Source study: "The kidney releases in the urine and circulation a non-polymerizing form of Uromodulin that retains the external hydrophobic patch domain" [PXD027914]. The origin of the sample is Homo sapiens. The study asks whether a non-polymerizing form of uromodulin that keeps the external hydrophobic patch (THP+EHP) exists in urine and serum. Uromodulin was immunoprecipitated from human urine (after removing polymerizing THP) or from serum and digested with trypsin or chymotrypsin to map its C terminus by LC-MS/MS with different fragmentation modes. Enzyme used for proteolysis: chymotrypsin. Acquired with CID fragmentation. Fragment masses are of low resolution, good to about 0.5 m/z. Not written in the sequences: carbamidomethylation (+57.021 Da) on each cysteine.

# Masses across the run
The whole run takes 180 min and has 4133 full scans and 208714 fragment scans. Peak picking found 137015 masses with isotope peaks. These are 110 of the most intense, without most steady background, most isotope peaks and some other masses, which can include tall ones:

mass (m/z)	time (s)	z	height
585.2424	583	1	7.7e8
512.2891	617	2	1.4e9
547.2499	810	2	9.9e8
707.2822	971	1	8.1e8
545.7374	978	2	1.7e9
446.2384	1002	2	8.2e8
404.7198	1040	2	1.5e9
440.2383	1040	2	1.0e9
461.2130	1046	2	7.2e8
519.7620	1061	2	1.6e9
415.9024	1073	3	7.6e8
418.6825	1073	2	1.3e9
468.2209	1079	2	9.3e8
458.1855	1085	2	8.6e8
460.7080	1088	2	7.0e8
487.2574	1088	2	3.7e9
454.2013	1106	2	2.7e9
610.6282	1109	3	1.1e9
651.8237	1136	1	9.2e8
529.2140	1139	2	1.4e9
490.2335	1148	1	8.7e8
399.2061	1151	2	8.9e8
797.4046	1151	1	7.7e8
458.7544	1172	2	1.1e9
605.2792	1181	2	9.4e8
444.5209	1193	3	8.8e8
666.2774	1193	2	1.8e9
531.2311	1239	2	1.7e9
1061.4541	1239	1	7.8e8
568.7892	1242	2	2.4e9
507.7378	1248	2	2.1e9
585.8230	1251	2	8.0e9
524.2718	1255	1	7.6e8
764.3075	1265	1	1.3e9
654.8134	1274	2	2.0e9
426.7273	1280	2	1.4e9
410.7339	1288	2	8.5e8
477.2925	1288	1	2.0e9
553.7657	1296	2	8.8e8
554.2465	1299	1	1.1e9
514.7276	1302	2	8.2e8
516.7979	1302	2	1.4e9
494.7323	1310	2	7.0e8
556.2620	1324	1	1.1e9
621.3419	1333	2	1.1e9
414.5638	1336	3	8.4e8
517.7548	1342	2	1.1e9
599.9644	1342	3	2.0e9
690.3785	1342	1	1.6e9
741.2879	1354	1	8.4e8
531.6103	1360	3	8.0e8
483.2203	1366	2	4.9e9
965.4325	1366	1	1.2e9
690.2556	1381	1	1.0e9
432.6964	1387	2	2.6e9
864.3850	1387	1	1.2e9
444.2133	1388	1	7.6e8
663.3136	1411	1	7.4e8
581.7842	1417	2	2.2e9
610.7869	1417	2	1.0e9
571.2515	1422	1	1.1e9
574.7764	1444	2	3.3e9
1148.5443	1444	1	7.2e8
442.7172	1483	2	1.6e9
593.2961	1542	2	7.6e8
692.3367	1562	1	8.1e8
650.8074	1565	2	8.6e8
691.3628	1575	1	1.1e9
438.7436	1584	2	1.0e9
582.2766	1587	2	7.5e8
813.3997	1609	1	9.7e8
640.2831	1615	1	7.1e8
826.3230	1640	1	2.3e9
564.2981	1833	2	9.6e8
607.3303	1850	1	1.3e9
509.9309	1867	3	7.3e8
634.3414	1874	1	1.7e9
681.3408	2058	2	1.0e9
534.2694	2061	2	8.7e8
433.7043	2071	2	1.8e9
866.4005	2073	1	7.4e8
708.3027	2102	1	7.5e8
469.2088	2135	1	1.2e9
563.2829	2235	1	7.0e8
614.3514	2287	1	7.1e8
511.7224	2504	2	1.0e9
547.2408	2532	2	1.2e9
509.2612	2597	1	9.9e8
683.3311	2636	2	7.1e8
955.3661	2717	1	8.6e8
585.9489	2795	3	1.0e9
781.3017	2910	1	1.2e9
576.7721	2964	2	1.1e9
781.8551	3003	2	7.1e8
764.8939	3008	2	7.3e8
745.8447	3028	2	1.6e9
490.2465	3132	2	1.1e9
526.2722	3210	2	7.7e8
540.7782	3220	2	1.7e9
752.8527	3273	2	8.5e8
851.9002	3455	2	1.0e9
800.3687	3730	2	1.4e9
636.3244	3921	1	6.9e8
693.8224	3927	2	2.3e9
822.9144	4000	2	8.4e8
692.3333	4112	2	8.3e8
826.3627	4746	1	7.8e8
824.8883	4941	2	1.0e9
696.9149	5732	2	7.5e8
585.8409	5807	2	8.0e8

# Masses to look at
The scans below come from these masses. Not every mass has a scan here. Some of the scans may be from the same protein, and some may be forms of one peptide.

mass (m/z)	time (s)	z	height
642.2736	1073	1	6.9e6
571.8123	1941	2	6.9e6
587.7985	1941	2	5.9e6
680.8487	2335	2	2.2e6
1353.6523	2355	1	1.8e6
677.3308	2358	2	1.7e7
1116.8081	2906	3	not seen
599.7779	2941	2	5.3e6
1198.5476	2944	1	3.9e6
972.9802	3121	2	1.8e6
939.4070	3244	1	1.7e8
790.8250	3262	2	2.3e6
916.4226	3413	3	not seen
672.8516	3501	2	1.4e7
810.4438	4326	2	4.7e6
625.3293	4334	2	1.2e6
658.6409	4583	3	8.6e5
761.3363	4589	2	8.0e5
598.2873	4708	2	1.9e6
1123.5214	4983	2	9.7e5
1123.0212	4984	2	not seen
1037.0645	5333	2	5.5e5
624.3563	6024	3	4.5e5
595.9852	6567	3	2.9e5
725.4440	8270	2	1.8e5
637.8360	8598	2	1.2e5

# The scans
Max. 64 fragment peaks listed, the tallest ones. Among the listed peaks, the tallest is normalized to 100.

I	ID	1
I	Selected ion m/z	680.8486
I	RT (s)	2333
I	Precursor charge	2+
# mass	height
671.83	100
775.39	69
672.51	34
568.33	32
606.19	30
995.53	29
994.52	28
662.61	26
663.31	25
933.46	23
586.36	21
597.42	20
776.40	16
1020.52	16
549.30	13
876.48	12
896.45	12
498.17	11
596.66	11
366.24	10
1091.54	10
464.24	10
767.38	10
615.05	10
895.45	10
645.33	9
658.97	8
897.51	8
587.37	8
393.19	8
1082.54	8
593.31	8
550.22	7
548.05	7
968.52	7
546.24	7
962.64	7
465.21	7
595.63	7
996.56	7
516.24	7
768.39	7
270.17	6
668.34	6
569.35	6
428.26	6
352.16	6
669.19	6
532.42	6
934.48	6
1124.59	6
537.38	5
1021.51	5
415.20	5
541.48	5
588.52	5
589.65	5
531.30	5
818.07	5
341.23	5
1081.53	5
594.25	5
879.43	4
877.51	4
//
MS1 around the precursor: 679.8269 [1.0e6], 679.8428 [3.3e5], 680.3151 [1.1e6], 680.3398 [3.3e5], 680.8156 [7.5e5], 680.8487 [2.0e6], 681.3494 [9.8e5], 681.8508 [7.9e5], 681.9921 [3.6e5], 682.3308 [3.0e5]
Fragment annotation:
393.19  y_3 +RAM(+15.99)
464.24  y_4 +A
775.39  y_7 +PDV
876.48  y_8 +T
933.46  y_9 +G
1020.52  y_10 +S
1091.54  y_11 +A
270.17  b_3 +GLV
341.23  b_4 +A
428.26  b_5 +S
586.36  b_7 +GT
897.51  b_10 +PDV
968.52  b_11 +A
1124.59  b_12 +R
568.33  b_7-H2O
879.43  b_10-H2O
671.83  parent-H2O++
569.35  b_7-H2O isotope
587.37  b_7 isotope
776.40  y_7 isotope
877.51  y_8 isotope
934.48  y_9 isotope
1021.51  y_10 isotope
Sequence: GLVASGTPDVARAM(+15.99) (99%)

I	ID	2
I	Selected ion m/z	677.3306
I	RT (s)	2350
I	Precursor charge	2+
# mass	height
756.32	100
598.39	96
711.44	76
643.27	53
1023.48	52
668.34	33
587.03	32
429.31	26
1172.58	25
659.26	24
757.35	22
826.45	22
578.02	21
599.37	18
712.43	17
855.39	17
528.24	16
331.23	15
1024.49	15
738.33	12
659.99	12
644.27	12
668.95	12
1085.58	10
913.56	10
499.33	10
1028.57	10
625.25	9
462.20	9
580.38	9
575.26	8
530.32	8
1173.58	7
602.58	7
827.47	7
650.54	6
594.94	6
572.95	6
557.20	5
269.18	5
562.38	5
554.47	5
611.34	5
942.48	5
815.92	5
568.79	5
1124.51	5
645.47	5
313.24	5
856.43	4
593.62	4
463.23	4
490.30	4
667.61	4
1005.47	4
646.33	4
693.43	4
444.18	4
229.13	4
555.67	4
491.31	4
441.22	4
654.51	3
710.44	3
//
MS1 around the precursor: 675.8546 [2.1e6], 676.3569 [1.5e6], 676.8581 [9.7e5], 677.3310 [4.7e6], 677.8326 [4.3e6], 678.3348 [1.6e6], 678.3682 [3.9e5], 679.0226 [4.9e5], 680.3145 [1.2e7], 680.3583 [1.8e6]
Fragment annotation:
269.18  y_2 +SY
441.22  y_4 +DG
528.24  y_5 +S
643.27  y_6 +D
756.32  y_7 +L
855.39  y_8 +V
1023.48  y_10 +PA
1124.51  y_11 +T
331.23  b_3 +KTT
499.33  b_5 +PA
598.39  b_6 +V
711.44  b_7 +L
826.45  b_8 +D
913.56  b_9 +S
1028.57  b_10 +D
1085.58  b_11 +G
1172.58  b_12 +S
587.03  b_12++
625.25  y_6-H2O
738.33  y_7-H2O
1005.47  y_10-H2O
313.24  b_3-H2O
580.38  b_6-H2O
693.43  b_7-H2O
668.34  parent-H2O++
599.37  b_6 isotope
644.27  y_6 isotope
712.43  b_7 isotope
757.35  y_7 isotope
827.47  b_8 isotope
856.43  y_8 isotope
1024.49  y_10 isotope
1173.58  b_12 isotope
Sequence: KTTPAVLDSDGSY (99%)

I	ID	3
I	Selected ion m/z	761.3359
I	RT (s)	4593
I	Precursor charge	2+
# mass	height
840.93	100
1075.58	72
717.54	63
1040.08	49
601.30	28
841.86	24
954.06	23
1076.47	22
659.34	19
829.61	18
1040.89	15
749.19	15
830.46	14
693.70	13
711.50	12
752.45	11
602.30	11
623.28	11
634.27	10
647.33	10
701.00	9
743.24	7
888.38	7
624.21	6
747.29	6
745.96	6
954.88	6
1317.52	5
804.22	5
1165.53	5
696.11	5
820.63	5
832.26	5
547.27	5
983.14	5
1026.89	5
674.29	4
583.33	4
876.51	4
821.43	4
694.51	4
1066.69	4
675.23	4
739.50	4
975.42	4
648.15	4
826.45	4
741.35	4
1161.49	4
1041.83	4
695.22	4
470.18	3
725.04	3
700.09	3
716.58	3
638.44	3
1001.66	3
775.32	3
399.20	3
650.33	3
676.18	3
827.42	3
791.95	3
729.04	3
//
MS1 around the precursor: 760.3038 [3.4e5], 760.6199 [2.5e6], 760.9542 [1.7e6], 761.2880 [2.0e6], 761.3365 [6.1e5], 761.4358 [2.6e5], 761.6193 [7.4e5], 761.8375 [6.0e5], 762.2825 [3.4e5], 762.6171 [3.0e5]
Fragment annotation:
547.27  y_4
634.27  y_5 +S
876.51  y_7 +EL
1165.53  y_9 +CE
583.33  y_9++
647.33  y_10++ +Q
775.32  b_6
888.38  b_7 +L
975.42  b_8 +S
1161.49  b_10 +DA
1317.52  b_11 +R
659.34  b_11++
752.45  parent-H2O++
Sequence: DIQCEELSDARW (90%)

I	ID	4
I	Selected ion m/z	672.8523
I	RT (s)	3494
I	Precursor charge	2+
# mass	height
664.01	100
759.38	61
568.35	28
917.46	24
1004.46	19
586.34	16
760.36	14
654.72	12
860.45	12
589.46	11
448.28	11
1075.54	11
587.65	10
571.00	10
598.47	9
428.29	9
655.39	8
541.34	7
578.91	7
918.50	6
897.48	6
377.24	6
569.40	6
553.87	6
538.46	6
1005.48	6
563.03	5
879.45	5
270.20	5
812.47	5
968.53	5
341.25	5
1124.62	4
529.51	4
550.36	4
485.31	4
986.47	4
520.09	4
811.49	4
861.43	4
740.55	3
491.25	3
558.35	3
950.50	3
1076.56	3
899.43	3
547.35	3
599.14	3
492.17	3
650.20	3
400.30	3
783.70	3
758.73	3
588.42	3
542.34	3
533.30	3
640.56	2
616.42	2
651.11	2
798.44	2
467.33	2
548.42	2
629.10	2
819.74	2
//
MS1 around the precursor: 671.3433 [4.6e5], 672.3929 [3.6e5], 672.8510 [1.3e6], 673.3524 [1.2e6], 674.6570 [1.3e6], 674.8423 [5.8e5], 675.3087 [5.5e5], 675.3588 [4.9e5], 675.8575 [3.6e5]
Relative to scan 1, this peptide measures about 15.99 Da lighter. Shared peaks include that scan's b_3, b_4, b_5, b_7, b_10, b_11 and b_12. Moved by the same mass: scan 1's y_3 to 377.24, y_4 to 448.28, y_7 to 759.38, y_8 to 860.45, y_9 to 917.46.
Fragment annotation:
377.24  y_3 +RAM
448.28  y_4 +A
547.35  y_5 +V
759.38  y_7 +PD
860.45  y_8 +T
917.46  y_9 +G
1004.46  y_10 +S
1075.54  y_11 +A
270.20  b_3 +GLV
341.25  b_4 +A
428.29  b_5 +S
485.31  b_6 +G
586.34  b_7 +T
798.44  b_9 +PD
897.48  b_10 +V
968.53  b_11 +A
1124.62  b_12 +R
598.47  b_13++ +A
899.43  y_9-H2O
986.47  y_10-H2O
467.33  b_6-H2O
568.35  b_7-H2O
879.45  b_10-H2O
950.50  b_11-H2O
589.46  b_13-H2O++
400.30  a_5
558.35  a_7
655.39  a_8
664.01  parent-H2O++
569.40  b_7-H2O isotope
760.36  y_7 isotope
861.43  y_8 isotope
918.50  y_9 isotope
1005.48  y_10 isotope
1076.56  y_11 isotope
Sequence: GLVASGTPDVARAM (99%)

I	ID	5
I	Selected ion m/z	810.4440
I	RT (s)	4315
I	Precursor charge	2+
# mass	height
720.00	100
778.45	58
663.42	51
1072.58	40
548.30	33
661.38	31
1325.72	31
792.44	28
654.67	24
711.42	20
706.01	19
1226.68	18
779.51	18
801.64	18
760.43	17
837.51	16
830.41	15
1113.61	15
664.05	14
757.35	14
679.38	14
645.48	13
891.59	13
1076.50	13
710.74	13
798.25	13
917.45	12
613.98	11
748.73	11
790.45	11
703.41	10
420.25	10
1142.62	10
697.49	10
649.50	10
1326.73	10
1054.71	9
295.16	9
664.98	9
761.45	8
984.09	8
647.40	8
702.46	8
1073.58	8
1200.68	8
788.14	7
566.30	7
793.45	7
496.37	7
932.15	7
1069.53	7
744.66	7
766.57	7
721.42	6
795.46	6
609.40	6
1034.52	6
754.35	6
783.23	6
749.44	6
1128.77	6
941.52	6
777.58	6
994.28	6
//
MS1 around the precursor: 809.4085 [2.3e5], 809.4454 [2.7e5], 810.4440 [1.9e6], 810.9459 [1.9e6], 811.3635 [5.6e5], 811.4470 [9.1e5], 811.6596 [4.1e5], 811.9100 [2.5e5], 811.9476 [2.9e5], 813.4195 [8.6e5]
Fragment annotation:
295.16  y_2 +IY
703.41  y_6
790.45  y_7 +S
1072.58  y_10 +PGQ
1200.68  y_11 +K
420.25  b_3 +YQQ
548.30  b_4 +K
645.48  b_5 +P
702.46  b_6 +G
830.41  b_7 +Q
917.45  b_8 +S
1113.61  b_10 +PV
1226.68  b_11 +L
613.98  b_11++
1325.72  b_12 +V
663.42  b_12++
720.00  b_13++ or y_13-H2O++
801.64  parent-H2O++
1073.58  y_10 isotope
1326.73  b_12 isotope
Sequence: YQQKPGQSPVLVIY (99%)

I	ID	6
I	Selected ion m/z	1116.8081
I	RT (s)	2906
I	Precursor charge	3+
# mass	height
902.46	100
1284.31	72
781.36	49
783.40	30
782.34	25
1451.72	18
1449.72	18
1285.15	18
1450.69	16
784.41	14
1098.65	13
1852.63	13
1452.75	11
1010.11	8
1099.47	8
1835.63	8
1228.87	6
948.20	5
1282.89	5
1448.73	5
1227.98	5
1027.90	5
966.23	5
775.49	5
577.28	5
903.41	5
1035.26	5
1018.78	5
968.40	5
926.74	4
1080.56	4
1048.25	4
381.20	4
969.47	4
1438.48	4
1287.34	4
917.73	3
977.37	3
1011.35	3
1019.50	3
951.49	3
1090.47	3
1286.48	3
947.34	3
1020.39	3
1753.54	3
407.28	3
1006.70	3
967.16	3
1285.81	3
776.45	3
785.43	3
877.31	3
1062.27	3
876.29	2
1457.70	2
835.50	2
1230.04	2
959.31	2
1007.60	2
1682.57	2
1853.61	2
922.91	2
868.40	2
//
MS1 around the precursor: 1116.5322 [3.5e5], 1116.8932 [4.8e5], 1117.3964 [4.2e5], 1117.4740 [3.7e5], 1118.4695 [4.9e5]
Fragment annotation: no ion series assigned
Sequence: no peptide assigned

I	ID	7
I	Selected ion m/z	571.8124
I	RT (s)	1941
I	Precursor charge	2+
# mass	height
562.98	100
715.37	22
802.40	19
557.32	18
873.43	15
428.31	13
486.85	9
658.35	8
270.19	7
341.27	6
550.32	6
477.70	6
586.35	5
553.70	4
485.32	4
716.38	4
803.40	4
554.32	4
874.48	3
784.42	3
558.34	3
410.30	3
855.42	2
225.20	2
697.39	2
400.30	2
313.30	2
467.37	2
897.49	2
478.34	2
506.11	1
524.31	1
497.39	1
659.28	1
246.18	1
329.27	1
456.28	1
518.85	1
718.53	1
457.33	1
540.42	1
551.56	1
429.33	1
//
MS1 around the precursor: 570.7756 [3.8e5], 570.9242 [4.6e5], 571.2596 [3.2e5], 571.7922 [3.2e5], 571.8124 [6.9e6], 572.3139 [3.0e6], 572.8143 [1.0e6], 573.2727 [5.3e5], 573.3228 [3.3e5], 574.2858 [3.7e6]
Compared with scan 4, this peptide measures about 202.08 Da lighter. Shared peaks include scan 4's b_3, b_4, b_5, b_6, b_7 and b_10. Moved by the same mass: that scan's y_4 to 246.18 (y_2 here), y_7 to 557.32 (y_5 here), y_8 to 658.35 (y_6 here), y_9 to 715.37 (y_7 here), y_10 to 802.40 (y_8 here).
Fragment annotation:
246.18  y_2 +AR
557.32  y_5 +PDV
658.35  y_6 +T
715.37  y_7 +G
802.40  y_8 +S
873.43  y_9 +A
486.85  y_10++ +V
270.19  b_3 +GLV
341.27  b_4 +A
428.31  b_5 +S
485.32  b_6 +G
586.35  b_7 +T
897.49  b_10 +PDV
697.39  y_7-H2O
784.42  y_8-H2O
855.42  y_9-H2O
410.30  b_5-H2O
562.98  parent-H2O++
429.33  b_5 isotope
659.28  y_6 isotope
716.38  y_7 isotope
803.40  y_8 isotope
874.48  y_9 isotope
Sequence: GLVASGTPDVAR (99%)

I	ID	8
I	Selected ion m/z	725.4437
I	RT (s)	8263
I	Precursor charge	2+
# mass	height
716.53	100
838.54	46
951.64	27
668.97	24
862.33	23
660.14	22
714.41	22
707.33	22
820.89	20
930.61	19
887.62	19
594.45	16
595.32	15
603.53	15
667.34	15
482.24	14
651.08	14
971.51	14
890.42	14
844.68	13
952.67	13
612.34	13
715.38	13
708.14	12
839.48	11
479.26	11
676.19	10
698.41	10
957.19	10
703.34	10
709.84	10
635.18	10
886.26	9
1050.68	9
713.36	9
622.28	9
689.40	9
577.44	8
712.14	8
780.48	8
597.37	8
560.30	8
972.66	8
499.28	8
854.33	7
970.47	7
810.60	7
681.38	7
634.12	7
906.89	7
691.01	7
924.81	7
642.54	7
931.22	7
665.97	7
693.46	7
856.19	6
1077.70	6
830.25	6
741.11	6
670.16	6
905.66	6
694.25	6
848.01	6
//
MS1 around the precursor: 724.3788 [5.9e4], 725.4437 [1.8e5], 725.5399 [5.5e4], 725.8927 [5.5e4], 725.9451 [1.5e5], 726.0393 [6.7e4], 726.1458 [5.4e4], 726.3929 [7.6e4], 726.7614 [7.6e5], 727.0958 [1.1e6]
Fragment annotation:
838.54  y_7
951.64  y_8 +I
1050.68  y_9 +V
499.28  b_5
612.34  b_6 +I
1077.70  b_10
482.24  b_5-NH3
681.38  a_7
716.53  parent-H2O++
839.48  y_7 isotope
952.67  y_8 isotope
Sequence: QEAAVIPRLVQLL (99%)

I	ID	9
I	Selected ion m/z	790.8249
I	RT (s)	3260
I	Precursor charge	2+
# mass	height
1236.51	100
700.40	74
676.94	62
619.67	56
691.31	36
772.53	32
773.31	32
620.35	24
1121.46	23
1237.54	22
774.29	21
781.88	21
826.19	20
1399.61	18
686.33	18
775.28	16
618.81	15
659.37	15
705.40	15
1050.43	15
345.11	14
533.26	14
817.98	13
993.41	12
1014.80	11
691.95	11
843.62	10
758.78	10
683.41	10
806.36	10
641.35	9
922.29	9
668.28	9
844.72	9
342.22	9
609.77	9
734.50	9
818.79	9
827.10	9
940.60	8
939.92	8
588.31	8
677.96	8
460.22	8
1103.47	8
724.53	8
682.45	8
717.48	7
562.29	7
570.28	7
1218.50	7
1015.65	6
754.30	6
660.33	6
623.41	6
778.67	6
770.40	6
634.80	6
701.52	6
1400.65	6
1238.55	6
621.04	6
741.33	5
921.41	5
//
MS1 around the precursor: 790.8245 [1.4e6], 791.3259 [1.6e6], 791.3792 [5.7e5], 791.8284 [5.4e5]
Fragment annotation:
345.11  y_2 +YY
775.28  y_6
922.29  y_7 +M(+15.99)
993.41  y_8 +A
588.31  b_6
659.37  b_7 +A
806.36  b_8 +M(+15.99)
921.41  b_9 +D
1050.43  b_10 +E
1236.51  b_12 +AD
1399.61  b_13 +Y
342.22  b_4-NH3
570.28  b_6-H2O
641.35  b_7-H2O
1218.50  b_12-H2O
460.22  y_3 or b_5
1121.46  y_9 or b_11
781.88  parent-H2O++
1237.54  b_12 isotope
1400.65  b_13 isotope
Sequence: TISGTQAM(+15.99)DEADYY (99%)

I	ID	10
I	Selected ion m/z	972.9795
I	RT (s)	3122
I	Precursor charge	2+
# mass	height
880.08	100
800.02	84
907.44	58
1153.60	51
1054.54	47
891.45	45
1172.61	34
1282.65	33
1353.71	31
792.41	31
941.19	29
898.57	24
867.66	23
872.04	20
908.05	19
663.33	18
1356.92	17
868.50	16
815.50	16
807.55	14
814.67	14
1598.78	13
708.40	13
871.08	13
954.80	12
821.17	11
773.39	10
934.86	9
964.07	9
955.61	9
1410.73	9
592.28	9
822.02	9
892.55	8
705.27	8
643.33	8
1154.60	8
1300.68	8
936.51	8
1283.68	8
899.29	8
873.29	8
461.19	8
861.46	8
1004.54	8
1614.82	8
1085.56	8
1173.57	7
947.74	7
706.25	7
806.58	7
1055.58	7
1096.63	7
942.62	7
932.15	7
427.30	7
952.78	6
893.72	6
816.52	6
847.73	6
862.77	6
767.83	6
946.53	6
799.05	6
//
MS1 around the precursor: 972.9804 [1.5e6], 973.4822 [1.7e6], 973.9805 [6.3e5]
Fragment annotation:
592.28  y_6
663.33  y_7 +A
792.41  y_8 +E
891.45  y_9 +V
1004.54  y_10 +I
1172.61  y_12 +PA
1300.68  y_13 +K
1598.78  y_16 +PSN
800.02  y_16++
880.08  y_17++ +C
773.39  b_7
1054.54  b_10 +PAI
1153.60  b_11 +V
1282.65  b_12 +E
1353.71  b_13 +A
1410.73  b_14 +G
1614.82  b_16 +GM(+15.99)
872.04  b_17++ +Q
907.44  b_18++ +A
461.19  y_4-NH3
871.08  y_17-H2O++
964.07  parent-H2O++
892.55  y_9 isotope
1055.58  b_10 isotope
1173.57  y_12 isotope
Sequence: SVCPSNKPAIVEAGGM(+15.99)QAL (99%)

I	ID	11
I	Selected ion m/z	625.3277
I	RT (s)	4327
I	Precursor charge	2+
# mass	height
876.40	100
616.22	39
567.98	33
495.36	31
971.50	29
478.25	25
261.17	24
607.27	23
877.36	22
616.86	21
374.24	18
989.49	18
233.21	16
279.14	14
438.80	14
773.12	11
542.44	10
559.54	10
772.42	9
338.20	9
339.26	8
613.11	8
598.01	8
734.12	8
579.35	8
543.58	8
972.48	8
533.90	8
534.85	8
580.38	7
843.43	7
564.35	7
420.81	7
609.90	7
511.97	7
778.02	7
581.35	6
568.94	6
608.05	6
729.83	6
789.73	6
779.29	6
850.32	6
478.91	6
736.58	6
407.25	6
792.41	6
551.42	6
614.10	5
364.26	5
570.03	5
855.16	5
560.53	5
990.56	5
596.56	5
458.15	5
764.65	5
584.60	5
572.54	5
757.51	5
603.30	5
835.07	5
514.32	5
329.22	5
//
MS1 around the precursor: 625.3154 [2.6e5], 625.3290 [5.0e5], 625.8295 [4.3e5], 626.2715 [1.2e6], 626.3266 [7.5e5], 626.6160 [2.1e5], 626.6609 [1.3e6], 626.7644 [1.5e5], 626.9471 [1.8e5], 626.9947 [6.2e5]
Fragment annotation:
279.14  y_2 +PY
407.25  y_3 +K
478.25  y_4 +A
607.27  y_5 +E
779.29  y_7 +DG
876.40  y_8 +P
438.80  y_8++
989.49  y_9 +L
495.36  y_9++
261.17  b_2 +LF
374.24  b_3 +L
772.42  b_7
843.43  b_8 +A
971.50  b_9 +K
233.21  a_2
616.22  parent-H2O++
877.36  y_8 isotope
990.56  y_9 isotope
Sequence: LFLPDGEAKPY (99%)

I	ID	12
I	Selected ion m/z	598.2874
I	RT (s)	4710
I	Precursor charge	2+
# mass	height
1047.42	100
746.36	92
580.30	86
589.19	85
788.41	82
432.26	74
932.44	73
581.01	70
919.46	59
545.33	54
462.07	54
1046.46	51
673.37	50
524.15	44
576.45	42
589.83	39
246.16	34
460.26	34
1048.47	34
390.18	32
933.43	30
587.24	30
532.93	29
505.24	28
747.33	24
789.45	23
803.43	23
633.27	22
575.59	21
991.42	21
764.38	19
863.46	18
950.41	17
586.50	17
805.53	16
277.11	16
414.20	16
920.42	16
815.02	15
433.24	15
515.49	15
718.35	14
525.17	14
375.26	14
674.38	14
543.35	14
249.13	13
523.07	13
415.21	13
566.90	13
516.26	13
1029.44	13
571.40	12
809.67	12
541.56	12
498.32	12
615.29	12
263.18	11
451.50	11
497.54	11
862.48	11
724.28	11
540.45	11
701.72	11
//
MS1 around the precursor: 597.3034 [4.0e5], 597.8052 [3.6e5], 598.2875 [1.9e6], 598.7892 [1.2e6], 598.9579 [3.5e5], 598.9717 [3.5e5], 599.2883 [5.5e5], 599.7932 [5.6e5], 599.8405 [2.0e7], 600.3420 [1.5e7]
Fragment annotation:
246.16  y_2 +NL
375.26  y_3 +E
432.26  y_4 +G
545.33  y_5 +L
673.37  y_6 +K
788.41  y_7 +D
919.46  y_8 +M
460.26  y_8++
277.11  b_2 +EF
523.07  b_4 +MD
764.38  b_6 +KL
950.41  b_8 +GE
532.93  b_9++ +N
414.20  y_4-H2O
390.18  b_3-H2O
505.24  b_4-H2O
633.27  b_5-H2O
746.36  b_6-H2O
803.43  b_7-H2O
932.44  b_8-H2O
1046.46  b_9-H2O
249.13  a_2
589.19  parent-H2O++
433.24  y_4 isotope
674.38  y_6 isotope
789.45  y_7 isotope
920.42  y_8 isotope
933.43  b_8-H2O isotope
Sequence: EFMDKLGENL (99%)

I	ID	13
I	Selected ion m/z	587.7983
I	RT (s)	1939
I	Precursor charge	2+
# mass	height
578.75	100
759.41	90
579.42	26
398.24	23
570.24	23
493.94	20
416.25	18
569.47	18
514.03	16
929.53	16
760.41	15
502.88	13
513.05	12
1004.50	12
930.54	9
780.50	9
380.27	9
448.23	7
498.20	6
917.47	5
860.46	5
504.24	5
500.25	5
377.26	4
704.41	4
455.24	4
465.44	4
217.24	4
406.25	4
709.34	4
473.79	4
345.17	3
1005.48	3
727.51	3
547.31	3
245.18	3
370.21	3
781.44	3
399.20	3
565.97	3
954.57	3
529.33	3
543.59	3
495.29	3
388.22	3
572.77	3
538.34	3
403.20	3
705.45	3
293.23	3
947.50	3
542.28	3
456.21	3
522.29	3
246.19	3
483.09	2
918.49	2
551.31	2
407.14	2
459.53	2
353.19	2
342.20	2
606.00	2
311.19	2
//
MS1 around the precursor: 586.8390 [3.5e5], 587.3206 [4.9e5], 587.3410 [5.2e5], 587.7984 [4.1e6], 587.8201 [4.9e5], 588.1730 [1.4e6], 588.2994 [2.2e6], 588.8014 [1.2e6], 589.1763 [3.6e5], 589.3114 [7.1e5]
Against scan 4, the neutral mass is about 170.11 Da lighter. Recurring here: scan 4's y_3, y_4, y_5, y_7, y_8, y_9 and y_10. Moved by the same mass: that scan's b_7 to 416.25 (b_5 here), b_10 to 727.51 (b_8 here), b_12 to 954.57 (b_10 here).
Fragment annotation:
377.26  y_3 +RAM
448.23  y_4 +A
547.31  y_5 +V
759.41  y_7 +PD
380.27  y_7++
860.46  y_8 +T
917.47  y_9 +G
1004.50  y_10 +S
502.88  y_10++
416.25  b_5
727.51  b_8 +PDV
954.57  b_10 +AR
493.94  y_10-H2O++
398.24  b_5-H2O
495.29  b_6-H2O
709.34  b_8-H2O
780.50  b_9-H2O
388.22  a_5
578.75  parent-H2O++
399.20  b_5-H2O isotope
760.41  y_7 isotope
781.44  b_9-H2O isotope
918.49  y_9 isotope
1005.48  y_10 isotope
Sequence: VASGTPDVARAM (99%)

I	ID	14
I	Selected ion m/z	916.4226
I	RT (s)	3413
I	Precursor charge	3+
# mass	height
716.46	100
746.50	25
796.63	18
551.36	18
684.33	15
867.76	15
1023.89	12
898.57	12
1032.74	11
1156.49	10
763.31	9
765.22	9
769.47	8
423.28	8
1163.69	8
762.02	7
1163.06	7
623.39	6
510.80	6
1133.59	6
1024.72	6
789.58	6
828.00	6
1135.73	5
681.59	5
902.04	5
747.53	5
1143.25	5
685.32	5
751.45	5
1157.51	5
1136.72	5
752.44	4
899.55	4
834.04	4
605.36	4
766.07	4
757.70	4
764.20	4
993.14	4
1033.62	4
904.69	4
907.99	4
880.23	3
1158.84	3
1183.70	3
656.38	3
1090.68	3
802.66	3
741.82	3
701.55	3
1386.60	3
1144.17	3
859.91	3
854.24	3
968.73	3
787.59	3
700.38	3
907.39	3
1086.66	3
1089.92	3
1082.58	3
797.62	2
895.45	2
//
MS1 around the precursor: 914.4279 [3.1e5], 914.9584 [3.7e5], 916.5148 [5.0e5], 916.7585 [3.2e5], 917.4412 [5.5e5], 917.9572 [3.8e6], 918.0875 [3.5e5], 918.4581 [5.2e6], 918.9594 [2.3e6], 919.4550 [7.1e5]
Fragment annotation:
423.28  y_3 +RTF
763.31  y_7
681.59  y_12++
796.63  y_14++ +TE
968.73  y_17++ +TQD
684.33  b_6
1156.49  b_10
1386.60  b_12 +TE
993.14  b_17++
1163.06  b_21++
551.36  b_5-H2O
895.45  b_8-H2O
1023.89  y_18-H2O++ or y_18-NH3++
1032.74  y_18++ or b_18-H2O++
685.32  b_6 isotope
764.20  y_7 isotope
1157.51  b_10 isotope
Sequence: (-17.03)-QRDGEDQTQDTELVETRPAGDRTF (90%)

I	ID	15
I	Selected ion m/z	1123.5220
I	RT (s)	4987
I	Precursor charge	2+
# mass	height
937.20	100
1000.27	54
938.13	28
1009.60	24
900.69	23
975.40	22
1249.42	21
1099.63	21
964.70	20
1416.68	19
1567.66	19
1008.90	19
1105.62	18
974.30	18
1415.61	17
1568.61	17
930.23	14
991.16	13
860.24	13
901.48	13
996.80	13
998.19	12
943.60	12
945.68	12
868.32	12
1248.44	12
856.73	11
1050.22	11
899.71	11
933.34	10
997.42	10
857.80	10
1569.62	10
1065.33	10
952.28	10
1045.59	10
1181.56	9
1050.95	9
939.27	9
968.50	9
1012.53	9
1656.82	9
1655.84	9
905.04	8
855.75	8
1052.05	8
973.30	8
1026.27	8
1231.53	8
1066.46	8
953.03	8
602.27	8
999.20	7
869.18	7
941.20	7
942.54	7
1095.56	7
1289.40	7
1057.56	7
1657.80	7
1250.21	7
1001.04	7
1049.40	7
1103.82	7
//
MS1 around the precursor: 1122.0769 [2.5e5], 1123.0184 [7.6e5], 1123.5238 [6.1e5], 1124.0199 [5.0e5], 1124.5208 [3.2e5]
Fragment annotation:
943.60  y_10
602.27  b_5
974.30  b_8 +DKE
1045.59  b_9 +A
1231.53  b_11 +AD
1415.61  b_13 +AI
1057.56  b_21++
1099.63  b_10-NH3
Sequence: CELAQDKEAADAIDAEGASAPL as its M+1 isotope (90%)

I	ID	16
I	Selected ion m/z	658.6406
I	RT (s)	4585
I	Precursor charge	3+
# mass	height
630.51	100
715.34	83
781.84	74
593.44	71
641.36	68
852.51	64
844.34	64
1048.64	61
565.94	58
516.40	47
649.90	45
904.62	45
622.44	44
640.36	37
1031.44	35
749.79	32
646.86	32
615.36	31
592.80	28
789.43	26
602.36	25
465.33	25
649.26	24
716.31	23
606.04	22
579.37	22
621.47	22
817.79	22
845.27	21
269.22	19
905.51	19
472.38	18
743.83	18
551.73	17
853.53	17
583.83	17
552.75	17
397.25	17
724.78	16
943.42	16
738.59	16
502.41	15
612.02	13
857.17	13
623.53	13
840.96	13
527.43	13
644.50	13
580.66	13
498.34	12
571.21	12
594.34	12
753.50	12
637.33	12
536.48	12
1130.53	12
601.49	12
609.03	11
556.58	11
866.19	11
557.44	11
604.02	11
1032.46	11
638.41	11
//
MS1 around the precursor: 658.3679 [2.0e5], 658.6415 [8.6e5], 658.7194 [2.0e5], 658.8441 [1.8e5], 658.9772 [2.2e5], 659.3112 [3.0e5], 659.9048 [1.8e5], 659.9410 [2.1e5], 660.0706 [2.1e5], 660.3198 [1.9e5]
Fragment annotation:
269.22  y_2 +LH
397.25  y_4 +GA
498.34  y_5 +T
715.34  y_7 +GC
844.34  y_8 +E
943.42  y_9 +V
472.38  y_9++
593.44  y_11++ +EI
1031.44  b_9
516.40  b_9++
1130.53  b_10 +V
565.94  b_10++
630.51  b_11++ +E
817.79  b_15++
621.47  b_11-H2O++
649.90  b_12-H2O++
789.43  b_7 or b_14++
716.31  y_7 isotope
845.27  y_8 isotope
1032.46  b_9 isotope
Sequence: TDGVRMEEIVEGCTGALH (90%)

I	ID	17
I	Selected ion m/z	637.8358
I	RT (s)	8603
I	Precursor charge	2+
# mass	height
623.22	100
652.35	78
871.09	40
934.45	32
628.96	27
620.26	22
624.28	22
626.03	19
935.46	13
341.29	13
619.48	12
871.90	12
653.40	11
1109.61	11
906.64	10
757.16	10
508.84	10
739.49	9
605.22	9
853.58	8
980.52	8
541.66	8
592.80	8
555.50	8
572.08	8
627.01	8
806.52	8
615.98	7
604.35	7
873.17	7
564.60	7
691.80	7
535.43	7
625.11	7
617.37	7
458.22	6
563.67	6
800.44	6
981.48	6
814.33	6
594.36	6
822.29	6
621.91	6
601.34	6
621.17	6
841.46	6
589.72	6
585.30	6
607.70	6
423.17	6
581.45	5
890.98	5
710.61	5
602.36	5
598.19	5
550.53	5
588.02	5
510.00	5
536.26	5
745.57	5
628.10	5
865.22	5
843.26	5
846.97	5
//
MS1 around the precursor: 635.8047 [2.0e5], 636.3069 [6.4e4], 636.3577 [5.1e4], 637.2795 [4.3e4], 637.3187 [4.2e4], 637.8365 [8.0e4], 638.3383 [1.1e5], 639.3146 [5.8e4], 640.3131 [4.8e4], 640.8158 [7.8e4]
Fragment annotation:
423.17  y_3 +QEF
623.22  y_5 +SL
934.45  y_8 +PDV
341.29  b_3 +NLL
652.35  b_6 +PDV
739.49  b_7 +S
980.52  b_9 +LQ
1109.61  b_10 +E
605.22  y_5-H2O
628.96  parent-H2O++
624.28  y_5 isotope
653.40  b_6 isotope
935.46  y_8 isotope
981.48  b_9 isotope
Sequence: NLLPDVSLQEF (95%)

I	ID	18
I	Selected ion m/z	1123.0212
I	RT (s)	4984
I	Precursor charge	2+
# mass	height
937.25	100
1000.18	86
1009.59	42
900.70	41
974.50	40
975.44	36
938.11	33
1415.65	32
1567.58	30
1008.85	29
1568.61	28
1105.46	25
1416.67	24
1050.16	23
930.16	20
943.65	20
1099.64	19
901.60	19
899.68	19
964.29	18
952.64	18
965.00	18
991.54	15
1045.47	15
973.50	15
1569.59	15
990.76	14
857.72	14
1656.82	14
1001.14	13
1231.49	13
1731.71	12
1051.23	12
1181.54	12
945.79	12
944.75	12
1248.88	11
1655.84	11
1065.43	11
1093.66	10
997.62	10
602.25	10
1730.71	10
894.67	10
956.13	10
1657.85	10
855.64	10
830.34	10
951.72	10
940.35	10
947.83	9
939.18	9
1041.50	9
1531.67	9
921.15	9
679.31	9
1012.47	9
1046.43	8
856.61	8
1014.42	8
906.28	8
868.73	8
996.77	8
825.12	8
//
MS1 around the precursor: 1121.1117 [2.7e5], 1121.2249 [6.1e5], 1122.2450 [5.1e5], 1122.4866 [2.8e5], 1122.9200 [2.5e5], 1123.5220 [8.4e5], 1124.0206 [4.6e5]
Fragment annotation:
830.34  y_9
943.65  y_10 +I
1014.42  y_11 +A
602.25  b_5
974.50  b_8 +DKE
1045.47  b_9 +A
1231.49  b_11 +AD
1415.65  b_13 +AI
1730.71  b_16 +DAE
1099.64  b_10-NH3
944.75  y_10 isotope
1046.43  b_9 isotope
1416.67  b_13 isotope
1731.71  b_16 isotope
Sequence: CELAQDKEAADAIDAEGASAPL (99%)

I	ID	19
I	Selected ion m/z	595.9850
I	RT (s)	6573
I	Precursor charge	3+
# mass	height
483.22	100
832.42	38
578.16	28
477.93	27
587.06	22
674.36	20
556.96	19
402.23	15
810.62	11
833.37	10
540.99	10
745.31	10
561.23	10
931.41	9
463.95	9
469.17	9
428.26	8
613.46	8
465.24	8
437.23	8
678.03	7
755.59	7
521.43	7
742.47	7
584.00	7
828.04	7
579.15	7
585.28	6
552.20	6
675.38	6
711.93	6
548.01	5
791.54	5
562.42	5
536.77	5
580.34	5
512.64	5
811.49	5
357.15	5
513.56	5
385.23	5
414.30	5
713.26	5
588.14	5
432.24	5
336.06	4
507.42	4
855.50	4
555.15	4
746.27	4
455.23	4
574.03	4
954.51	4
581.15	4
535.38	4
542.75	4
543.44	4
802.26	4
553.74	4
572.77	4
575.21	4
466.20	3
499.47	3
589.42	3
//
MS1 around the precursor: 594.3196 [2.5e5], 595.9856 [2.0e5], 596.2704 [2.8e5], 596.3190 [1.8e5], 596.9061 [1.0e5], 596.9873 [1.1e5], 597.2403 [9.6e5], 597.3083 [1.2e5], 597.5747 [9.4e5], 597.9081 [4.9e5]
Fragment annotation:
432.24  y_3 +EHF
561.23  y_4 +E
674.36  y_5 +I
745.31  y_6 +A
832.42  y_7 +S
931.41  y_8 +V
855.50  b_7
428.26  b_7++
954.51  b_8 +V
477.93  b_8++
521.43  b_9++ +S
556.96  b_10++ +A
540.99  b_14+++
613.46  b_5 or b_11++
675.38  y_5 isotope
746.27  y_6 isotope
833.37  y_7 isotope
Sequence: KKELNELVSAIEEHF (99%)

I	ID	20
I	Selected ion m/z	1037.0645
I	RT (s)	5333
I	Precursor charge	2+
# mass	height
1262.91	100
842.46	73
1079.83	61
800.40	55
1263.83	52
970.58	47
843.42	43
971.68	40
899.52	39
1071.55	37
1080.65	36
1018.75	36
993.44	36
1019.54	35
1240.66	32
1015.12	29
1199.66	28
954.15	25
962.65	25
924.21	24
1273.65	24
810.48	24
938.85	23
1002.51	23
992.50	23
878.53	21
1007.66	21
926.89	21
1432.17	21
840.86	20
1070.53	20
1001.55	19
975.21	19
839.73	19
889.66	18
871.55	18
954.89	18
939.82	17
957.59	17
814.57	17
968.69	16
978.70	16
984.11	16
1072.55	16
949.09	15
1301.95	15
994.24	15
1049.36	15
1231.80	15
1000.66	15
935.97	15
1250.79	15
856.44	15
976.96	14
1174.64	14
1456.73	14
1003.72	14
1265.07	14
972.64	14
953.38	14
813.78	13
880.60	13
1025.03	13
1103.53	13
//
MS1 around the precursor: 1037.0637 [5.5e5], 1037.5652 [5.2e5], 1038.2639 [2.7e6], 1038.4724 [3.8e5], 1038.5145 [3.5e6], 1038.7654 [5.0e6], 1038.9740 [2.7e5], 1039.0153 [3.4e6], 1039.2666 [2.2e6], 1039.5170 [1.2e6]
Fragment annotation:
1002.51  y_9
1103.53  y_10 +T
1174.64  y_11 +A
1273.65  y_12 +V
800.40  b_7
899.52  b_8 +V
970.58  b_9 +A
1071.55  b_10 +T
1199.66  b_11 +K
1456.73  b_13 +QE
856.44  y_8-H2O
871.55  a_8
1072.55  b_10 isotope
Sequence: TLRNLSDVATKQEGLESVL (99%)

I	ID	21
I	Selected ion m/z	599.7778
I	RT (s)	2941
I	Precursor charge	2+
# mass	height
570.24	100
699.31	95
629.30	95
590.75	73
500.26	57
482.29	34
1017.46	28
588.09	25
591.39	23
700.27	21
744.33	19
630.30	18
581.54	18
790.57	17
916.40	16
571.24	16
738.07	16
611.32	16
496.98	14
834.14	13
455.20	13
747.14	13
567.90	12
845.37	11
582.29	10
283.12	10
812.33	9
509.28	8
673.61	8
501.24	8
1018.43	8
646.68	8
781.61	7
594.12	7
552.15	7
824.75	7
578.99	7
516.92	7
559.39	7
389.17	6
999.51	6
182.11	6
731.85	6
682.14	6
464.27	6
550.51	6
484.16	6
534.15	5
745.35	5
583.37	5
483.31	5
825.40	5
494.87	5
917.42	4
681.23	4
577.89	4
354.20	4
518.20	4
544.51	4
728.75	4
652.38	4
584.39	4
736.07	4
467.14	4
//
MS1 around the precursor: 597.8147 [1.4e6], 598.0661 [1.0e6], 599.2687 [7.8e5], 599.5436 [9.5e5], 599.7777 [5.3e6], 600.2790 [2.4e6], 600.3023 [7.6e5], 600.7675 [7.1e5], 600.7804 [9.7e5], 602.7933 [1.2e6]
Fragment annotation:
182.11  y_1 +Y
283.12  y_2 +T
354.20  y_3 +A
455.20  y_4 +T
570.24  y_5 +D
699.31  y_6 +E
500.26  b_5
629.30  b_6 +E
744.33  b_7 +D
845.37  b_8 +T
916.40  b_9 +A
1017.46  b_10 +T
552.15  y_5-H2O
681.23  y_6-H2O
482.29  b_5-H2O
611.32  b_6-H2O
999.51  b_10-H2O
590.75  parent-H2O++
483.31  b_5-H2O isotope
501.24  b_5 isotope
571.24  y_5 isotope
630.30  b_6 isotope
700.27  y_6 isotope
745.35  b_7 isotope
917.42  b_9 isotope
1018.43  b_10 isotope
Sequence: TSLPTEDTATY (98%)

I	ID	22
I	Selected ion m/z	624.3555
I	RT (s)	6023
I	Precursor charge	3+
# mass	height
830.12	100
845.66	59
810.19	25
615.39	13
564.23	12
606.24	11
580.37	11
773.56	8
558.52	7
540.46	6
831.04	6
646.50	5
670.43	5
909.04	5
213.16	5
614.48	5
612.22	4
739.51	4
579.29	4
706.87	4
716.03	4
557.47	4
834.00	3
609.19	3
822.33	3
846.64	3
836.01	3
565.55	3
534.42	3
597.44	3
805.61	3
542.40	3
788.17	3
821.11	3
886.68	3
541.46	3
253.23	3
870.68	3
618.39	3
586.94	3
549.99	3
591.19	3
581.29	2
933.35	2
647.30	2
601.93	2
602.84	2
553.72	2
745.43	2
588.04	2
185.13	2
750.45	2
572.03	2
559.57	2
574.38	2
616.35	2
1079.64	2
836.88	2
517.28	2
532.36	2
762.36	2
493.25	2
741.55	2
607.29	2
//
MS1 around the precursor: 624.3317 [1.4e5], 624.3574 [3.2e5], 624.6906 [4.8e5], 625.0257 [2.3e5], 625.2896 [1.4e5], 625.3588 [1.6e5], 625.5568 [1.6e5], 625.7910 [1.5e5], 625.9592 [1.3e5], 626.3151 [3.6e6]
Fragment annotation:
253.23  y_2 +AY
580.37  y_5 +PTE
750.45  y_7 +GL
716.03  y_13++
773.56  y_14++ +D
830.12  y_15++ +I
886.68  y_16++ +I
213.16  b_2 +VI
540.46  b_5 +IDV
646.50  b_12++
810.19  b_15++ +PTE
845.66  b_16++ +A
564.23  b_16+++
581.29  y_5 isotope
Sequence: VIIDVKPKDLGLPTEAY (99%)

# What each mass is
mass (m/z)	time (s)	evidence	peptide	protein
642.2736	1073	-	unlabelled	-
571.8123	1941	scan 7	GLVASGTPDVAR	GGT6
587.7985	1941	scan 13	VASGTPDVARAM	GGT6
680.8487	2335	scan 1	GLVASGTPDVARAM(+15.99)	GGT6
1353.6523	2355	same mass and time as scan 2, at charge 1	KTTPAVLDSDGSY	-
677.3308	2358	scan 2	KTTPAVLDSDGSY	-
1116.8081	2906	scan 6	unlabelled	-
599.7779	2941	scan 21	TSLPTEDTATY	-
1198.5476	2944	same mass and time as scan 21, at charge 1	TSLPTEDTATY	-
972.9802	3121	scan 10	SVCPSNKPAIVEAGGM(+15.99)QAL	JUP
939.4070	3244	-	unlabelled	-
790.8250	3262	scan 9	TISGTQAM(+15.99)DEADYY	IGLV3-1
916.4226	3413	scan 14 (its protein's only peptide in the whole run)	(-17.03)-QRDGEDQTQDTELVETRPAGDRTF	HLA-B (rests on one peptide)
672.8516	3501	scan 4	GLVASGTPDVARAM	GGT6
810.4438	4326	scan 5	YQQKPGQSPVLVIY	IGLV3-1
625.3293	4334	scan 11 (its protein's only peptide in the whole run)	LFLPDGEAKPY	MAN2A2 (rests on one peptide)
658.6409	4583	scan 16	TDGVRMEEIVEGCTGALH	JUP
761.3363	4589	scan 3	DIQCEELSDARW	RNH1
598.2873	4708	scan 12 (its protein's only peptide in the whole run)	EFMDKLGENL	IDH1 (rests on one peptide)
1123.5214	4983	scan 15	CELAQDKEAADAIDAEGASAPL as its M+1 isotope	JUP
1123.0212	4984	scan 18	CELAQDKEAADAIDAEGASAPL	JUP
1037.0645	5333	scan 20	TLRNLSDVATKQEGLESVL	JUP
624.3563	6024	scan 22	VIIDVKPKDLGLPTEAY	PSMD7
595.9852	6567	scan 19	KKELNELVSAIEEHF	PGM2
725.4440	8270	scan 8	QEAAVIPRLVQLL	JUP
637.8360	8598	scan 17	NLLPDVSLQEF	PSMD7

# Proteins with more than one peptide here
- Scans 1, 4, 7 and 13: 3 peptides of Glutathione hydrolase 6 (GGT6, Q6P531). These scans cover residues 417-430 of its 493 residues.
- Scans 5 and 9: 2 peptides of Immunoglobulin lambda variable 3-1 (IGLV3-1, P01715). These scans cover residues 54-67 and 92-105 of its 115 residues.
- Scans 8, 10, 15, 16, 18 and 20: 5 peptides of Junction plakoglobin (JUP, P14923). These scans cover residues 339-357, 375-393, 519-531, 551-568 and 609-630 of its 745 residues.
- Scans 17 and 22: 2 peptides of 26S proteasome non-ATPase regulatory subunit 7 (PSMD7, P51665). These scans cover residues 122-138 and 235-245 of its 324 residues.